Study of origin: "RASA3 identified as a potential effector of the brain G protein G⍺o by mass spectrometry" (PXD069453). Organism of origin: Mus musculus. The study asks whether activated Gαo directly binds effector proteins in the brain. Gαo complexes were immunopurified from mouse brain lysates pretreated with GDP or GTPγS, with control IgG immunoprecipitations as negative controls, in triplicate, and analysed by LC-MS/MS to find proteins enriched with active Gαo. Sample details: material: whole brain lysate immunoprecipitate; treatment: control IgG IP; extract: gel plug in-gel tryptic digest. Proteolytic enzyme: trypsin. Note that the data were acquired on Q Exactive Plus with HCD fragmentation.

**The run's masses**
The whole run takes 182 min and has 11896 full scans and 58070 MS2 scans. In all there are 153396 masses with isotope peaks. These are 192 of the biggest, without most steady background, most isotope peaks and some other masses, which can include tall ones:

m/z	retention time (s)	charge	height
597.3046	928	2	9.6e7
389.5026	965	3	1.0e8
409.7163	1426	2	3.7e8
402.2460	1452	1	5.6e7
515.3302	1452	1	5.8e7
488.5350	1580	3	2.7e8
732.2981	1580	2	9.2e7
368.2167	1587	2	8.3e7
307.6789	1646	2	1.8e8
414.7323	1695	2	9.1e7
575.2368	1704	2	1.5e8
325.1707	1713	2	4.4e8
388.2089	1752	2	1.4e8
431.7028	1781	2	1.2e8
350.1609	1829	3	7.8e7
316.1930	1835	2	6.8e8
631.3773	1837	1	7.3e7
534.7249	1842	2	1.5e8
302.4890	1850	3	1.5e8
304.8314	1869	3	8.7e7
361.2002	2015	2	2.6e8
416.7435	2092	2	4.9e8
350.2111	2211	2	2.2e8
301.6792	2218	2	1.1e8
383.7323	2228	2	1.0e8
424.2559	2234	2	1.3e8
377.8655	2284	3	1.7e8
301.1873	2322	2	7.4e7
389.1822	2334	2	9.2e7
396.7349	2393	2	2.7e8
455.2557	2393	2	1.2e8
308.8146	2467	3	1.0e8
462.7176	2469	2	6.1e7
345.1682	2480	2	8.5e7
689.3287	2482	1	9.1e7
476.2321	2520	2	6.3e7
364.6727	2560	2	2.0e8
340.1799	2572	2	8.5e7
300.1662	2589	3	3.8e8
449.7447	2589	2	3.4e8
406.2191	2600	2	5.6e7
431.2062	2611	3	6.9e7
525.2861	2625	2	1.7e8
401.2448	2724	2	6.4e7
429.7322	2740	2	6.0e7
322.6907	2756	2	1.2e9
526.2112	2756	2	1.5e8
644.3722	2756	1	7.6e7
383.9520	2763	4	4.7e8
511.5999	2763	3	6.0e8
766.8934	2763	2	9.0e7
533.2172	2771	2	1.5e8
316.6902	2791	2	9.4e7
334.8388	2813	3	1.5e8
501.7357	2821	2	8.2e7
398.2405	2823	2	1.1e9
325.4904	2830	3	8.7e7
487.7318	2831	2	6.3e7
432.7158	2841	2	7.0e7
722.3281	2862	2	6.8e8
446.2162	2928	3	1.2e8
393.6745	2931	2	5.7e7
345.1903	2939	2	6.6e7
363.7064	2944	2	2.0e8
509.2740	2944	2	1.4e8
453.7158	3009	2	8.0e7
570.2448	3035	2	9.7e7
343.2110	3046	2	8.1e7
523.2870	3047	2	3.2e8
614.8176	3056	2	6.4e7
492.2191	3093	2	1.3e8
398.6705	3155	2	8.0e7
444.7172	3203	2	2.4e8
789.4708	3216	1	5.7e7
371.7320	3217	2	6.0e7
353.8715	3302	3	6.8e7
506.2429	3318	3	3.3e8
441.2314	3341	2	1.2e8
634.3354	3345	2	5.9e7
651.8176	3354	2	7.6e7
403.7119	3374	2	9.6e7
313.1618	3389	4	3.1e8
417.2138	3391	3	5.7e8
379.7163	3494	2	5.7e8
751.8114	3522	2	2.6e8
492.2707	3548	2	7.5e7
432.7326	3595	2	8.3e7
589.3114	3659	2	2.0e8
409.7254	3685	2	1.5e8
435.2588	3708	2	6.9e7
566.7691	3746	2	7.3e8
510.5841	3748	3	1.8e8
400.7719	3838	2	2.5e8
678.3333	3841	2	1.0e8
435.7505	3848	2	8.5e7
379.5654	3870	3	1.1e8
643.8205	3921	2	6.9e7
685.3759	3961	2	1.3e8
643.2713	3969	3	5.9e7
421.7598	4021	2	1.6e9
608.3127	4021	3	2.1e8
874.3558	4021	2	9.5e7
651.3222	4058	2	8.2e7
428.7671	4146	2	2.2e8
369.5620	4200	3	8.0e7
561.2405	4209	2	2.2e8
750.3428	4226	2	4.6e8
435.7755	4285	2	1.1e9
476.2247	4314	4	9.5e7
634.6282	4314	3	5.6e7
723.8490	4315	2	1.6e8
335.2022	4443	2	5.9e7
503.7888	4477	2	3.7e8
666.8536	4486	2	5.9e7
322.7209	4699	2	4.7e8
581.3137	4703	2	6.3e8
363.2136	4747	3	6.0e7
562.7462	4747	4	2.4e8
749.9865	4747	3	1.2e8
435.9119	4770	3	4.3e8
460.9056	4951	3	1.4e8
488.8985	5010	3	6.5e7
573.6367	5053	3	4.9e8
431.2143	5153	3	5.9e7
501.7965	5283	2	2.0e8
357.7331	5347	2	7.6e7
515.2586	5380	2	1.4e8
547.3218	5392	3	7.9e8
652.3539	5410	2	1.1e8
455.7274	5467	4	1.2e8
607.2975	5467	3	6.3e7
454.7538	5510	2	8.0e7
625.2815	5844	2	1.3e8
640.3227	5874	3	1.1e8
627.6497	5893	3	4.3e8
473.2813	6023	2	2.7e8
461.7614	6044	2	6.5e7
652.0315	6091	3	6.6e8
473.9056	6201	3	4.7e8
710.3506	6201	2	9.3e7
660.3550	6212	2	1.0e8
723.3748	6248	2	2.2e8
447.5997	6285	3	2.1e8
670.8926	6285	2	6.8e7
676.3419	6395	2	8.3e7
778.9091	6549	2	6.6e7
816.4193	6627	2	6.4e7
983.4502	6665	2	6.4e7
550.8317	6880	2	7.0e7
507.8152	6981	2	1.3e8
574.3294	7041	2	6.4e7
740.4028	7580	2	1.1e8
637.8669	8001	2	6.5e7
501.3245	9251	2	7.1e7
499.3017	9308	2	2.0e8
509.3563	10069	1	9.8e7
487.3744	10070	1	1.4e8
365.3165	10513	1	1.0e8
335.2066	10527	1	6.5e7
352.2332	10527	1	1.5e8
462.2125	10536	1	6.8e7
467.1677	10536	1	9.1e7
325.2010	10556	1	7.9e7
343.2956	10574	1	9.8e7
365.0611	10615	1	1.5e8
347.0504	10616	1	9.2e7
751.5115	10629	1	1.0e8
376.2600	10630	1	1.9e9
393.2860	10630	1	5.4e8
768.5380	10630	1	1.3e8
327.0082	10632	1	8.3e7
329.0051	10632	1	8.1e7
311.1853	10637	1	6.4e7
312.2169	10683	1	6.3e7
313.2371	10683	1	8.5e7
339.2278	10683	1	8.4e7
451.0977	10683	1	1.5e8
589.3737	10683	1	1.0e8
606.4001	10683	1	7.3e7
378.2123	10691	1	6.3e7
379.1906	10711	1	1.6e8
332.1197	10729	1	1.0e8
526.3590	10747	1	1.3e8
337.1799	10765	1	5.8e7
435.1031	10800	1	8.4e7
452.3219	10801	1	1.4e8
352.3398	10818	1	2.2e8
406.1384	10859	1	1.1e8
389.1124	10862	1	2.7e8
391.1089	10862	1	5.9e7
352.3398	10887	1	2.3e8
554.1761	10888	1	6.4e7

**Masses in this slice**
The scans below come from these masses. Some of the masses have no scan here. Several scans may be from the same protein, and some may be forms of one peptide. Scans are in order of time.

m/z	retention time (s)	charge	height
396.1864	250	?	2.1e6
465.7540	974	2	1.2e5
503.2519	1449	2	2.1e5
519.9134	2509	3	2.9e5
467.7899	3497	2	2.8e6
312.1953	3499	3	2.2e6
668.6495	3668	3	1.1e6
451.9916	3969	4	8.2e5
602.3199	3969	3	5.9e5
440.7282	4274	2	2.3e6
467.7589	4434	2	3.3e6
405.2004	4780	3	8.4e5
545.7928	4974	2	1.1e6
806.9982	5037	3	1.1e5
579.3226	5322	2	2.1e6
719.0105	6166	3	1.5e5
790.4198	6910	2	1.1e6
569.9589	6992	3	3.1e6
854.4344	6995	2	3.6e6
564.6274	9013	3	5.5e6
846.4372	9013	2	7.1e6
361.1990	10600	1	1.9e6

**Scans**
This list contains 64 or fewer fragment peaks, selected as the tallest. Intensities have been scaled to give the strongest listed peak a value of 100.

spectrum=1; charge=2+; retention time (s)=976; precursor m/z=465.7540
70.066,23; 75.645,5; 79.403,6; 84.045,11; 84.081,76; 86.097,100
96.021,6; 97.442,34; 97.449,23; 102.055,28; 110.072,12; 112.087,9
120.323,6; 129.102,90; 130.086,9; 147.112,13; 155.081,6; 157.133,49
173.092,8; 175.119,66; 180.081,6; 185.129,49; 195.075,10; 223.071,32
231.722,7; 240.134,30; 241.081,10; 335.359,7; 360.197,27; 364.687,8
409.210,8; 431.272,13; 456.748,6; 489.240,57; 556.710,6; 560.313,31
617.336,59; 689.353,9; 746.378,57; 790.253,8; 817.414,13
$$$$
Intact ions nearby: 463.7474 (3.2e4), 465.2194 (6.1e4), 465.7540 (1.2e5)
Peaks accounted for: y1 +R at 175.119, y3 +NA at 360.197, y4 +E at 489.240, y5 +K at 617.336, y6 +E at 746.378, y7 +A at 817.414, y7(2+) at 409.210, b2 +LA at 185.129, y6-H2O(2+) at 364.687, a2 at 157.133, precursor-H2O(2+) at 456.748, immonium E-H2O at 84.045, immonium K-NH3 at 84.081, immonium L/I at 86.097, immonium E at 102.055, immonium R-NH3 at 112.087
Best hit: LAEKENAR
Assignment confidence: confident
Protein: Glucose 1,6-bisphosphate synthase (Pgm2l1, Q8CAA7)

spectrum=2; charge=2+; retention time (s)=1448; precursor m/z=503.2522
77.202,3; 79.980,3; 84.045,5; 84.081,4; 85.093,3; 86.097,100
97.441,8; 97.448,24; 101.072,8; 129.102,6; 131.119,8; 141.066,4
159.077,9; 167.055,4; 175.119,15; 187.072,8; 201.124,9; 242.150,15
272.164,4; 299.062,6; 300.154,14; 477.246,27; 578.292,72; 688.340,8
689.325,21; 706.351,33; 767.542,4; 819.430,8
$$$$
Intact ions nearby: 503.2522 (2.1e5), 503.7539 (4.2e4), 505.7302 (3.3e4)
Peaks accounted for: y1 +R at 175.119, y4 +SSQ at 477.246, y5 +T at 578.292, y6 +Q at 706.351, y7 +L at 819.430, b2 +AD at 187.072, b3 +L at 300.154, y6-H2O at 688.340, y6-NH3 at 689.325, a2 at 159.077, a3 at 272.164, internal LQ at 242.150, immonium Q-NH3 at 84.045, immonium L/I at 86.097, immonium Q at 101.072
Best hit: ADLQTSSQR
Assignment confidence: confident
Protein: Trafficking protein particle complex subunit 13 (Trappc13, Q3TIR1)

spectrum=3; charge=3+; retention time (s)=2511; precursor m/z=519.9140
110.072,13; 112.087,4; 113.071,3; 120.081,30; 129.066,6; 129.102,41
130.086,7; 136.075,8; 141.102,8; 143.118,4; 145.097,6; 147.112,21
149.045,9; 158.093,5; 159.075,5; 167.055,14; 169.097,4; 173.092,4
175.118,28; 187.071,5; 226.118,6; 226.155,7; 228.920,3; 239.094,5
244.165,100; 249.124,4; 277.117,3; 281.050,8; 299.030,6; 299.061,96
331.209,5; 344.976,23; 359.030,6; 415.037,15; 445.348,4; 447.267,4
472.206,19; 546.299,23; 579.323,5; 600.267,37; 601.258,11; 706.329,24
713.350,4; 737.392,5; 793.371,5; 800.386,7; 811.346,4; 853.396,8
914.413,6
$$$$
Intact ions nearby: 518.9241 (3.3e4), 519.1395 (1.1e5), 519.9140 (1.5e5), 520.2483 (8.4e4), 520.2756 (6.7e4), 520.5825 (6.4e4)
Peaks accounted for: y1 +R at 175.118, y3 +C(cam)H at 472.206, y4 +Q at 600.267, y5 +L at 713.350, y6 +S at 800.386, y7 +N at 914.413, b2 +AP at 169.097, y1-NH3 at 158.093, a2 at 141.102, immonium H at 110.072, immonium R-NH3 at 112.087
Best hit: APQM(ox)TVNSLQC(cam)HR
Assignment confidence: confident
Protein: Glutamate receptor ionotropic, kainate 3 (Grik3, B1AS29)
Further peaks fit a co-eluting peptide: GEFC(cam)SQGVR, 2+, precursor 520.24. Ions: b2 at 187.071, y3 at 331.209, y5 at 546.299, y6 at 706.329, y7 at 853.396

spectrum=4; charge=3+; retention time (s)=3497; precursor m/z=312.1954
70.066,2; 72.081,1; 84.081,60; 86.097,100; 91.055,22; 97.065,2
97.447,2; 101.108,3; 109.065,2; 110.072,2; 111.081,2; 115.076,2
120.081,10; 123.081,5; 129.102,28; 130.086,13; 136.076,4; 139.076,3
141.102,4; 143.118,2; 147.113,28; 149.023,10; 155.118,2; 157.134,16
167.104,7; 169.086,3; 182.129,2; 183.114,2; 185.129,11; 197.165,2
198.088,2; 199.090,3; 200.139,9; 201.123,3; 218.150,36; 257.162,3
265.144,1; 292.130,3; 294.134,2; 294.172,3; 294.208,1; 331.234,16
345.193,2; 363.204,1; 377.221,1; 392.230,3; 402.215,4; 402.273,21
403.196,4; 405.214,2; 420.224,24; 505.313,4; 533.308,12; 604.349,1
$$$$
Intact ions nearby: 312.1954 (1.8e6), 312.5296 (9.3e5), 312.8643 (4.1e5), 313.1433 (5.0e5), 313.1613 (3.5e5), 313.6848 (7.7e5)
Peaks accounted for: y1 +K at 147.113, y2 +A at 218.150, y3 +L at 331.234, y4 +A at 402.273, b2 +KA at 200.139, b3 +Y at 363.204, b4 +G at 420.224, b5 +L at 533.308, b6 +A at 604.349, y1-H2O at 129.102, y1-NH3 at 130.086, y2-NH3 at 201.123, b2-H2O at 182.129, b2-NH3 at 183.114, b3-H2O at 345.193, b4-H2O at 402.215, b4-NH3 at 403.196, a1 at 101.108, a4 at 392.230, a5 at 505.313, internal LA-CO at 157.134, internal LA at 185.129, internal AYG at 292.130, internal AYGL at 405.214, immonium K-NH3 at 84.081, immonium L/I at 86.097, immonium Y at 136.076
Best hit: KAYGLALAK
Assignment confidence: confident
Protein: Transketolase (Tkt, P40142)

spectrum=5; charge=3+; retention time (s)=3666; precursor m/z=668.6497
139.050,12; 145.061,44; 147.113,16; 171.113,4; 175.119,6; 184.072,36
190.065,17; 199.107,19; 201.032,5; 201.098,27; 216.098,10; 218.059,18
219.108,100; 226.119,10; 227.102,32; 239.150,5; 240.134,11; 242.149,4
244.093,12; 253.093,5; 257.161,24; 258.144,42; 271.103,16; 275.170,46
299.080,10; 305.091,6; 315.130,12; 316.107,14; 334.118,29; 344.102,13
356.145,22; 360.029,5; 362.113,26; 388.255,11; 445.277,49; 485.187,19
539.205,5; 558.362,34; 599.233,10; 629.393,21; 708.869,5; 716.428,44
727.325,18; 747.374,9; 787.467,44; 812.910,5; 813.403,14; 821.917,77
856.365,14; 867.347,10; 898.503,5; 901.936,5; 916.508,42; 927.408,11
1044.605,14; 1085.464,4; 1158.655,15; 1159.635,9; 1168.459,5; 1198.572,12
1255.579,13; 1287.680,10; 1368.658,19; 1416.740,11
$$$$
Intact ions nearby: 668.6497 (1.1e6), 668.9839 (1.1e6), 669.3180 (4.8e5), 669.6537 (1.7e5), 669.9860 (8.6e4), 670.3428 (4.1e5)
Peaks accounted for: y1 +K at 147.113, y2 +Q at 275.170, y3 +I at 388.255, y4 +G at 445.277, y5 +L at 558.362, y6 +A at 629.393, y7 +S at 716.428, y8 +A at 787.467, y9 +E at 916.508, y10 +K at 1044.605, y11 +N at 1158.655, y12 +E at 1287.680, y13 +E at 1416.740, y13(2+) at 708.869, y15(2+) +PE at 821.917, y16(2+) +C(cam) at 901.936, b2 +GS at 145.061, b4 +GC(cam) at 362.113, y2-H2O at 257.161, y2-NH3 at 258.144, y9-H2O at 898.503, y15-H2O(2+) at 812.910, y15-NH3(2+) at 813.403, b3-H2O at 184.072, b4-H2O at 344.102, a4 at 334.118, internal LG at 171.113, internal GC(cam)-CO at 190.065, internal PE-CO at 199.107, internal EN-CO at 216.098, internal GC(cam) at 218.059, internal PE at 227.102, internal IQ at 242.149, internal EN at 244.093, internal SGC(cam) at 305.091, internal PEE at 356.145, internal PEEE at 485.187, internal PEEEN at 599.233, internal PEEENK at 727.325
Best hit: GSGC(cam)PEEENKEASALGIQK
Assignment confidence: confident
Protein: Glutamate receptor ionotropic, kainate 3 (Grik3, B1AS29)

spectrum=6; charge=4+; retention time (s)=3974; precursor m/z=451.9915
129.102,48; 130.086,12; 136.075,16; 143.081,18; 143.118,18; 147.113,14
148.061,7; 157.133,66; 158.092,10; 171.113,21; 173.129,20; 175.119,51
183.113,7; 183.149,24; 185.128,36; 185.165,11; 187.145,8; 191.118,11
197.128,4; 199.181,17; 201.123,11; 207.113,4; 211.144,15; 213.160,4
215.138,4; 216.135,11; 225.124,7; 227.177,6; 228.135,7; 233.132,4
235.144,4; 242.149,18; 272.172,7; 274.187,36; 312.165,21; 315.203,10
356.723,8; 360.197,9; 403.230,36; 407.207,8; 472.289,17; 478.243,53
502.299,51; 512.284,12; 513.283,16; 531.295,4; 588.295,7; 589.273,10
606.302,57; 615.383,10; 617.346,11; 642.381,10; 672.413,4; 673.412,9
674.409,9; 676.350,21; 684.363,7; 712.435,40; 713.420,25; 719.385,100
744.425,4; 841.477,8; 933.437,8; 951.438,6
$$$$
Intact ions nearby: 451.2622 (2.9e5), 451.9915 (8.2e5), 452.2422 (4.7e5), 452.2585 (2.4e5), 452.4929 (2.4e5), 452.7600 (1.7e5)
Peaks accounted for: y1 +R at 175.119, y2 +V at 274.187, y3 +E at 403.230, y4 +V at 502.299, y5 +I at 615.383, y6 +P at 712.435, y6(2+) at 356.723, y7 +E at 841.477, b2 +AA at 143.081, y1-NH3 at 158.092
Best hit: AAFSKDESKEPIVEVR
Assignment confidence: confident
Protein: Neural cell adhesion molecule 1 (Ncam1, P13595)

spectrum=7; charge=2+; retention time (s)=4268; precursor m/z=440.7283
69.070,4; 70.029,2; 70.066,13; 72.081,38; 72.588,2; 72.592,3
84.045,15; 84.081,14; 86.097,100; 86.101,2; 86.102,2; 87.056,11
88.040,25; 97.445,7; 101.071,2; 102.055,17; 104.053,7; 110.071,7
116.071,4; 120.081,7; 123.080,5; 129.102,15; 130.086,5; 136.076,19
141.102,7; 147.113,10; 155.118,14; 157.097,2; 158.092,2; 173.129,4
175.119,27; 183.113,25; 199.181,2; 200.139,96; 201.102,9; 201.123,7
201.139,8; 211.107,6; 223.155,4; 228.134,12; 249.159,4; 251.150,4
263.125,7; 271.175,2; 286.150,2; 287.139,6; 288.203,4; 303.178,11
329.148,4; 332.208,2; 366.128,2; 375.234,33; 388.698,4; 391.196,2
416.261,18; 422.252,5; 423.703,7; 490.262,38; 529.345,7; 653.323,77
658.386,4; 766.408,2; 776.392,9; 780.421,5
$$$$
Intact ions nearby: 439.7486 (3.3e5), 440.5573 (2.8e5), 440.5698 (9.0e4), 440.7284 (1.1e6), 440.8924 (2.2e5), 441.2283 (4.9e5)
Peaks accounted for: y1 +R at 175.119, y2 +I at 288.203, y3 +S at 375.234, y4 +D at 490.262, y5 +Y at 653.323, y6 +L at 766.408, b2 +NL at 228.134, b3 +Y at 391.196, y1-NH3 at 158.092, y2-NH3 at 271.175, b2-NH3 at 211.107, a1 at 87.056, a2 at 200.139, internal SI-CO at 173.129, internal SI-H2O at 183.113, internal SI at 201.123, internal YDS at 366.128, immonium L/I at 86.097, immonium D at 88.040, immonium Y at 136.076
Best hit: NLYDSIR
Assignment confidence: confident
Protein: Cytohesin-2 (Cyth2, P63034)

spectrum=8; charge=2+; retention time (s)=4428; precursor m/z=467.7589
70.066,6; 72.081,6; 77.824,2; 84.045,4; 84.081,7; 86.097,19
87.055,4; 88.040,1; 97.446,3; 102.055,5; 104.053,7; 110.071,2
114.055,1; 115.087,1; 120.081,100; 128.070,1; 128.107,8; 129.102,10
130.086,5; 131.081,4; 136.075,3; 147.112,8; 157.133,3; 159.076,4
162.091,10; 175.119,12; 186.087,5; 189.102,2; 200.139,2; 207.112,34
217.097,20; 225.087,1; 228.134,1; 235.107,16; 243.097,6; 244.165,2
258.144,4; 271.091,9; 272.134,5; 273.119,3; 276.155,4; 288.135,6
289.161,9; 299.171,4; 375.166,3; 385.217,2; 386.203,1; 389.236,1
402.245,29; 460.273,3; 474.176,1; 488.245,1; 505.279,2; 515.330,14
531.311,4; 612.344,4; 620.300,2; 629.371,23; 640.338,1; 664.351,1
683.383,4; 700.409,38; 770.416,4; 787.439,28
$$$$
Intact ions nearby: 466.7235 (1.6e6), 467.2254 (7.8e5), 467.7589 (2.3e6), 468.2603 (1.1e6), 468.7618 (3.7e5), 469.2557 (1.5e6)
Peaks accounted for: y1 +R at 175.119, y2 +N at 289.161, y3 +I at 402.245, y4 +I at 515.330, y5 +N at 629.371, y6 +A at 700.409, y7 +S at 787.439, b2 +FS at 235.107, y2-NH3 at 272.134, y3-NH3 at 385.217, y5-NH3 at 612.344, y6-NH3 at 683.383, y7-NH3 at 770.416, b2-H2O at 217.097, b3-H2O at 288.135, a2 at 207.112, internal SA-CO at 131.081, internal SA at 159.076, internal AN at 186.087, internal NI-CO at 200.139, internal NI at 228.134, internal SAN at 273.119, internal ANI at 299.171, internal SANI at 386.203, immonium L/I at 86.097, immonium N at 87.055, immonium F at 120.081
Best hit: FSANIINR
Assignment confidence: confident
Protein: Glutamate receptor ionotropic, kainate 3 (Grik3, B1AS29)

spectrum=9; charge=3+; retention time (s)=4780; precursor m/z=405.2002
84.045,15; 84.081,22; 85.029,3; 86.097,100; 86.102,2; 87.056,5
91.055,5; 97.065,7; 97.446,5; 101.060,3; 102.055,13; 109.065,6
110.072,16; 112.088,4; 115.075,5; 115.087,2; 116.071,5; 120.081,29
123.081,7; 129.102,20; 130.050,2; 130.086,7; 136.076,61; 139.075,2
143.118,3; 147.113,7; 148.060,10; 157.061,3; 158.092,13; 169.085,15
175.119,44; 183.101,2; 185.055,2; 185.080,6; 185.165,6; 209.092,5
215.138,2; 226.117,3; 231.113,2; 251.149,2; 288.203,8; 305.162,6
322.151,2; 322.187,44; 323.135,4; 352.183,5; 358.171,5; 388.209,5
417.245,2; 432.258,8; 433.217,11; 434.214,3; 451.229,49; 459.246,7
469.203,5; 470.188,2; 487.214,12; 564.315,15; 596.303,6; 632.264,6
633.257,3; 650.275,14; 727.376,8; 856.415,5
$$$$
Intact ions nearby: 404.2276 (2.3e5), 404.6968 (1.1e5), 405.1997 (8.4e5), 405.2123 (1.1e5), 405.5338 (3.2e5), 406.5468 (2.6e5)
Peaks accounted for: y1 +R at 175.119, y2 +F at 322.187, y3 +E at 451.229, y3(2+) at 226.117, y4 +L at 564.315, y5 +Y at 727.376, y6 +E at 856.415, b3 +NN(deam)K at 358.171, b4 +E at 487.214, b5 +Y at 650.275, y1-NH3 at 158.092, y2-NH3 at 305.162, y3-H2O at 433.217, b4-H2O at 469.203, b4-NH3 at 470.188, b5-H2O at 632.264, b5-NH3 at 633.257, a1 at 87.056, immonium E-H2O at 84.045, immonium K-NH3 at 84.081, immonium L/I at 86.097, immonium E at 102.055, immonium R-NH3 at 112.088, immonium F at 120.081, immonium Y at 136.076
Best hit: NN(deam)KEYLEFR
Assignment confidence: possible
Runners-up: N(deam)NKEYLEFR, possible
Protein: Protein NipSnap homolog 1 (Nipsnap1, O55125)

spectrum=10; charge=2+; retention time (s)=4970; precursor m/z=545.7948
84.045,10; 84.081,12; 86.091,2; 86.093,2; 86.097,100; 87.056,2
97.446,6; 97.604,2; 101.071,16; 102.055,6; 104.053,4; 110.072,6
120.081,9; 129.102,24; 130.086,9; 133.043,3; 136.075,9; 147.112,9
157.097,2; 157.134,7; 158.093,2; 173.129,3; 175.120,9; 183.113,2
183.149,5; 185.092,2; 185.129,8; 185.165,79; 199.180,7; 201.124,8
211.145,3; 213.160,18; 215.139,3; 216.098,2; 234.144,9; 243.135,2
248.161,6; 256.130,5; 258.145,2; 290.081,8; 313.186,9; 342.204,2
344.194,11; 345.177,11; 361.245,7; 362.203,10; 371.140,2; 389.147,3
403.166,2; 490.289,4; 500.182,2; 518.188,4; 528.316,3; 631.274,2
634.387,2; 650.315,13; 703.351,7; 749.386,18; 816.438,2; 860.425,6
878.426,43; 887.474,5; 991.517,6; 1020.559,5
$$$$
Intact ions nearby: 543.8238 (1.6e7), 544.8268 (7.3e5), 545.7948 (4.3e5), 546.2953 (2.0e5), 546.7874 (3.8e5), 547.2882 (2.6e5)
Peaks accounted for: y1 +K at 147.112, y2 +T at 248.161, y3 +L at 361.245, y4 +E at 490.289, y5 +C(cam) at 650.315, y6 +V at 749.386, y7 +E at 878.426, y8 +I at 991.517, b2 +VI at 213.160, b3 +E at 342.204, y1-H2O at 129.102, y1-NH3 at 130.086, y7-H2O at 860.425, a2 at 185.165, internal LT at 215.139, internal IE at 243.135, internal C(cam)E at 290.081, internal EVC(cam)-H2O at 371.140, internal EVC(cam) at 389.147, internal C(cam)EL at 403.166, internal EVC(cam)E at 518.188, immonium E-H2O at 84.045, immonium K-NH3 at 84.081, immonium L/I at 86.097, immonium E at 102.055, immonium C(cam) at 133.043
Best hit: VIEVC(cam)ELTK
Assignment confidence: confident
Protein: Phagosome assembly factor 1 (Phaf1, Q922R1)

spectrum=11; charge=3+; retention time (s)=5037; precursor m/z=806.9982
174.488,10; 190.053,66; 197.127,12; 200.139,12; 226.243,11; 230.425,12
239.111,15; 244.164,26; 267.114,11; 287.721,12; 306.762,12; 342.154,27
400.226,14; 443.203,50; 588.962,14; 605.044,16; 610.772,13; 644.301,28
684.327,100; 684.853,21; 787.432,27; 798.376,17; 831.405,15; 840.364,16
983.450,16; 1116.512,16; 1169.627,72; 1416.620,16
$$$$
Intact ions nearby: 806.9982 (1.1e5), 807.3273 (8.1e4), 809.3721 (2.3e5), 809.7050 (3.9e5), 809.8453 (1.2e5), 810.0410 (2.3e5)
Peaks accounted for: y2 +PK at 244.164, y7 at 684.327, y8 +N at 798.376, y11 +GGA at 983.450, b1 +(ac)-M(ox) at 190.053, b5 at 644.301
Best hit: (ac)-M(ox)LNNLTDC(cam)EDGDGGANPGDGNPK
Assignment confidence: probable
Protein: Isoform 2 of Solute carrier family 12 member 5 (Slc12a5, Q91V14-2) (or a close relative)

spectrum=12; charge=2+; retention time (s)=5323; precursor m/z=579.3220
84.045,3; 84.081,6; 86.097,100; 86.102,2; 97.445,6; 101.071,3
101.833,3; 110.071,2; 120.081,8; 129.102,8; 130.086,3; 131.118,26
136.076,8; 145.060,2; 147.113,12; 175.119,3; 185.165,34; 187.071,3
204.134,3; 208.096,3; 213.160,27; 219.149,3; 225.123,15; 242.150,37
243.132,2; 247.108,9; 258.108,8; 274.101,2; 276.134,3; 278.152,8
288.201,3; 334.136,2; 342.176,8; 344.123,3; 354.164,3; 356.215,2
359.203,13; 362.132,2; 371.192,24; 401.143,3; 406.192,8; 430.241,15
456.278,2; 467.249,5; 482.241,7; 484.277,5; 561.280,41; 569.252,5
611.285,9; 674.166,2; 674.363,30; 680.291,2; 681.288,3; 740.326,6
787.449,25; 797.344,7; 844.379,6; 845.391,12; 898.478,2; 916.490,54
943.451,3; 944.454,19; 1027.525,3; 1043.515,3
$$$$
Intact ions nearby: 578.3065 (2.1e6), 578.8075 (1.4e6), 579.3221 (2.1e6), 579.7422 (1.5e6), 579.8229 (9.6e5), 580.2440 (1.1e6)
Peaks accounted for: y1 +R at 175.119, y3 +PS at 359.203, y4 +A at 430.241, y5 +M at 561.280, y6 +I at 674.363, y7 +L at 787.449, y8 +E at 916.490, b2 +LQ at 242.150, b3 +E at 371.192, b4 +L at 484.277, y3-NH3 at 342.176, y8-H2O at 898.478, y9-NH3 at 1027.525, b2-NH3 at 225.123, b3-NH3 at 354.164, b4-NH3 at 467.249, a4 at 456.278, internal EL at 243.132, internal QE at 258.108, internal ELI at 356.215, immonium E-H2O at 84.045, immonium L/I at 86.097, immonium Q at 101.071
Best hit: LQELIMAPSR
Assignment confidence: confident
Protein: Glutamate receptor ionotropic, kainate 3 (Grik3, B1AS29)

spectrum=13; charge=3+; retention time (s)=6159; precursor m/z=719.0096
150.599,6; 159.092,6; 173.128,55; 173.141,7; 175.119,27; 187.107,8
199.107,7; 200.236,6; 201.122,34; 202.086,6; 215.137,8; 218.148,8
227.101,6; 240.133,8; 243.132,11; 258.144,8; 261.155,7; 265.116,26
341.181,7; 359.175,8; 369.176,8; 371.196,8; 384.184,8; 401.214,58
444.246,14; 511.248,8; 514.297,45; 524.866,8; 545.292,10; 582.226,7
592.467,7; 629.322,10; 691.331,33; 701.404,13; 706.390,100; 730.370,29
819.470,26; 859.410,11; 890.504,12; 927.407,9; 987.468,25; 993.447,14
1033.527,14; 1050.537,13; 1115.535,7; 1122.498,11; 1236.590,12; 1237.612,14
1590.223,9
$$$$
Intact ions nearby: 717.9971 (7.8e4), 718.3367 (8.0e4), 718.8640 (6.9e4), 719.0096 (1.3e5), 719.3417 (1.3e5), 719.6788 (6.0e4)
Peaks accounted for: y1 +R at 175.119, y3 +PE at 401.214, y4 +I at 514.297, y5 +D at 629.322, y6 +T at 730.370, y7 +E at 859.410, y8 +Q at 987.468, y9 +Q at 1115.535, b2 +EK at 258.144, b7 at 927.407, y3-NH3 at 384.184, b2-H2O at 240.133
Best hit: EKYTFEEIQQETDIPER
Assignment confidence: confident
Protein: Cullin-3 (Cul3, Q9JLV5)

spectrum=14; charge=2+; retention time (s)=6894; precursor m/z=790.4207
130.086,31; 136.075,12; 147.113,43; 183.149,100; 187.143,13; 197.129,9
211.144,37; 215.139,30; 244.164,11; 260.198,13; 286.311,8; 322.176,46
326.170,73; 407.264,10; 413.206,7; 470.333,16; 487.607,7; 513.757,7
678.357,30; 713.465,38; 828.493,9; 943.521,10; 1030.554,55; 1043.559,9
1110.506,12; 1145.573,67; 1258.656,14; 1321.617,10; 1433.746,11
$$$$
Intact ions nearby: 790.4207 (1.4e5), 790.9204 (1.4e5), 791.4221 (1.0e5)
Peaks accounted for: y1 +K at 147.113, y2 +L at 260.198, y4 +PL at 470.333, y6 +SR at 713.465, y7 +D at 828.493, y8 +D at 943.521, y9 +S at 1030.554, y10 +D at 1145.573, y11 +I at 1258.656, y12(2+) +P at 678.357, b3 +(pyro)-QLP at 322.176, b10 at 1110.506, y1-NH3 at 130.086, a2 at 197.129, internal LP-CO at 183.149, internal LP at 211.144, internal PID at 326.170, internal PIDS at 413.206
Best hit: (pyro)-QLPIDSDDSRPLLK
Assignment confidence: confident
Protein: Glutamate receptor ionotropic, kainate 3 (Grik3, B1AS29)

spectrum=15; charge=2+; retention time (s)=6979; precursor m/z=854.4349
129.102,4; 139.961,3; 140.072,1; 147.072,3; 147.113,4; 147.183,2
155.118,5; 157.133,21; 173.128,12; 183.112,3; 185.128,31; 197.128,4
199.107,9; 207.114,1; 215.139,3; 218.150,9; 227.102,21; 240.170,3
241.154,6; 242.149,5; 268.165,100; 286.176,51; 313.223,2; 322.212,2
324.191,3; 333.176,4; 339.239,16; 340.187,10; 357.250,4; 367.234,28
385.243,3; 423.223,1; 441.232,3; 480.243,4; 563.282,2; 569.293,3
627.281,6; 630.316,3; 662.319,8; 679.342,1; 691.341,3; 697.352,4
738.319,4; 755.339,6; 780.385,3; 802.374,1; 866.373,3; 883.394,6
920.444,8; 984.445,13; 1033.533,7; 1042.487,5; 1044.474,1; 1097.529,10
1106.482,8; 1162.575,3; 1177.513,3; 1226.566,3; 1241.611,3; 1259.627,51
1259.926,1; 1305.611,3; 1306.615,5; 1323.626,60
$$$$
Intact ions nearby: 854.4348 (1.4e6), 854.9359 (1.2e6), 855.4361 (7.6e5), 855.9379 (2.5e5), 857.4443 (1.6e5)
Peaks accounted for: y1 +K at 147.113, y2 +A at 218.150, y3 +D at 333.176, y4 +F at 480.243, y5 +M(ox) at 627.281, y6 +Q at 755.339, y7 +Q at 883.394, y8 +T at 984.445, y9 +L at 1097.529, y10 +E at 1226.566, y11 +P at 1323.626, y11(2+) at 662.319, b2 +AL at 185.128, b3 +T at 286.176, b4 +V at 385.243, y1-H2O at 129.102, y5-CH4SO at 563.282, y6-CH4SO at 691.341, y6-NH3 at 738.319, y7-NH3 at 866.373, y8-CH4SO at 920.444, y9-CH4SO at 1033.533, y10-CH4SO at 1162.575, y11-CH4SO at 1259.627, y11-H2O at 1305.611, y11-CH4SO(2+) at 630.316, b3-H2O at 268.165, b4-H2O at 367.234, a2 at 157.133, a4 at 357.250, internal VP at 197.128, internal PE-CO at 199.107, internal LT at 215.139, internal PE at 227.102, internal PEL at 340.187, internal PELT at 441.232, internal PELTQ at 569.293, internal PELTQQ at 697.352, y11-H2O isotope at 1306.615
Best hit: ALTVPELTQQM(ox)FDAK
Assignment confidence: confident
Protein: Tubulin beta-4B chain (Tubb4b, P68372) (or a close relative)

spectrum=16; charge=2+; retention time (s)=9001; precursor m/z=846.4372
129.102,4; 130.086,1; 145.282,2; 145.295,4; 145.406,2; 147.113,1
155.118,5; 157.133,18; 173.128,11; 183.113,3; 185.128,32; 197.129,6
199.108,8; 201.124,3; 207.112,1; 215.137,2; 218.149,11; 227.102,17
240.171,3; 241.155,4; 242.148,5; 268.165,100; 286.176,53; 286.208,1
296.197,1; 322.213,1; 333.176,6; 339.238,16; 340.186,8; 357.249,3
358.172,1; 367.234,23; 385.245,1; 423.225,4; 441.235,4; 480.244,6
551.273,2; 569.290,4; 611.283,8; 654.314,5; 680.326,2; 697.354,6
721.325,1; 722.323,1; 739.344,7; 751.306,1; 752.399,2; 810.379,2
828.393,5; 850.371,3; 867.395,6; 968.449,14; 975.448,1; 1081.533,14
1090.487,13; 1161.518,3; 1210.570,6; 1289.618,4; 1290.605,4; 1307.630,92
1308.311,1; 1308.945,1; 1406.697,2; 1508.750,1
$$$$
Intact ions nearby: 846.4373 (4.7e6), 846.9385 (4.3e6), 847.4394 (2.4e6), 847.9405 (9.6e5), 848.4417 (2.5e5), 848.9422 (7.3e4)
Relative to scan 15, this peptide measures about 16.00 Da lighter. The peaks in common include scan 15's b2, b3, b4, y1, y2, y3 and y4. Moved by the same mass: that scan's y5 to 611.283, y6 to 739.344, y7 to 867.395, y8 to 968.449, y9 to 1081.533.
Peaks accounted for: y1 +K at 147.113, y2 +A at 218.149, y3 +D at 333.176, y4 +F at 480.244, y5 +M at 611.283, y6 +Q at 739.344, y7 +Q at 867.395, y8 +T at 968.449, y9 +L at 1081.533, y10 +E at 1210.570, y11 +P at 1307.630, y11(2+) at 654.314, y12 +V at 1406.697, b2 +AL at 185.128, b3 +T at 286.176, b4 +V at 385.245, y1-H2O at 129.102, y1-NH3 at 130.086, y2-NH3 at 201.124, y6-H2O at 721.325, y6-NH3 at 722.323, y7-NH3 at 850.371, y11-H2O at 1289.618, y11-NH3 at 1290.605, b3-H2O at 268.165, b4-H2O at 367.234, a2 at 157.133, a4 at 357.249, internal VP at 197.129, internal PE-CO at 199.108, internal LT at 215.137, internal PE at 227.102, internal PEL at 340.186, internal TQQ at 358.172, internal PELT at 441.235, internal PELTQ at 569.290, internal PELTQQ at 697.354
Best hit: ALTVPELTQQMFDAK
Assignment confidence: confident
Protein: Tubulin beta-4B chain (Tubb4b, P68372) (or a close relative)

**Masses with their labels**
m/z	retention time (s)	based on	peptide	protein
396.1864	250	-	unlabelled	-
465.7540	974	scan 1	LAEKENAR	Pgm2l1
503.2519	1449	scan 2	ADLQTSSQR	Trappc13
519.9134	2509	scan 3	APQM(ox)TVNSLQC(cam)HR	Grik3
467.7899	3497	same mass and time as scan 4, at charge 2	KAYGLALAK	Tkt
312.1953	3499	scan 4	KAYGLALAK	Tkt
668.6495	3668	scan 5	GSGC(cam)PEEENKEASALGIQK	Grik3
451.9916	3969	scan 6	AAFSKDESKEPIVEVR	Ncam1
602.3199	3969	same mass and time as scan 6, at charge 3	AAFSKDESKEPIVEVR	Ncam1
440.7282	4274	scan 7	NLYDSIR	Cyth2
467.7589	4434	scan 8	FSANIINR	Grik3
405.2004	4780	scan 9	NN(deam)KEYLEFR (site uncertain)	Nipsnap1
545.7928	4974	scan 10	VIEVC(cam)ELTK	Phaf1
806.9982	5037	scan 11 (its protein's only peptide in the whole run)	(ac)-M(ox)LNNLTDC(cam)EDGDGGANPGDGNPK	Slc12a5 (or a close relative) (rests on one peptide)
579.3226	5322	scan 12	LQELIMAPSR	Grik3
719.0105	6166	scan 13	EKYTFEEIQQETDIPER	Cul3
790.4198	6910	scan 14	(pyro)-QLPIDSDDSRPLLK	Grik3
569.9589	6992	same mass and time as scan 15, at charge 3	ALTVPELTQQM(ox)FDAK	Tubb4b (or a close relative)
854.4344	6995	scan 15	ALTVPELTQQM(ox)FDAK	Tubb4b (or a close relative)
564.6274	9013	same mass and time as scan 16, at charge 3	ALTVPELTQQMFDAK	Tubb4b (or a close relative)
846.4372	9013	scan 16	ALTVPELTQQMFDAK	Tubb4b (or a close relative)
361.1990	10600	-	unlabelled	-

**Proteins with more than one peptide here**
- Scans 3, 5, 8, 12 and 14: 5 peptides of Glutamate receptor ionotropic, kainate 3 (Grik3, B1AS29). These scans cover residues 62-69, 188-197, 206-219, 340-352 and 802-820 of its 919 residues.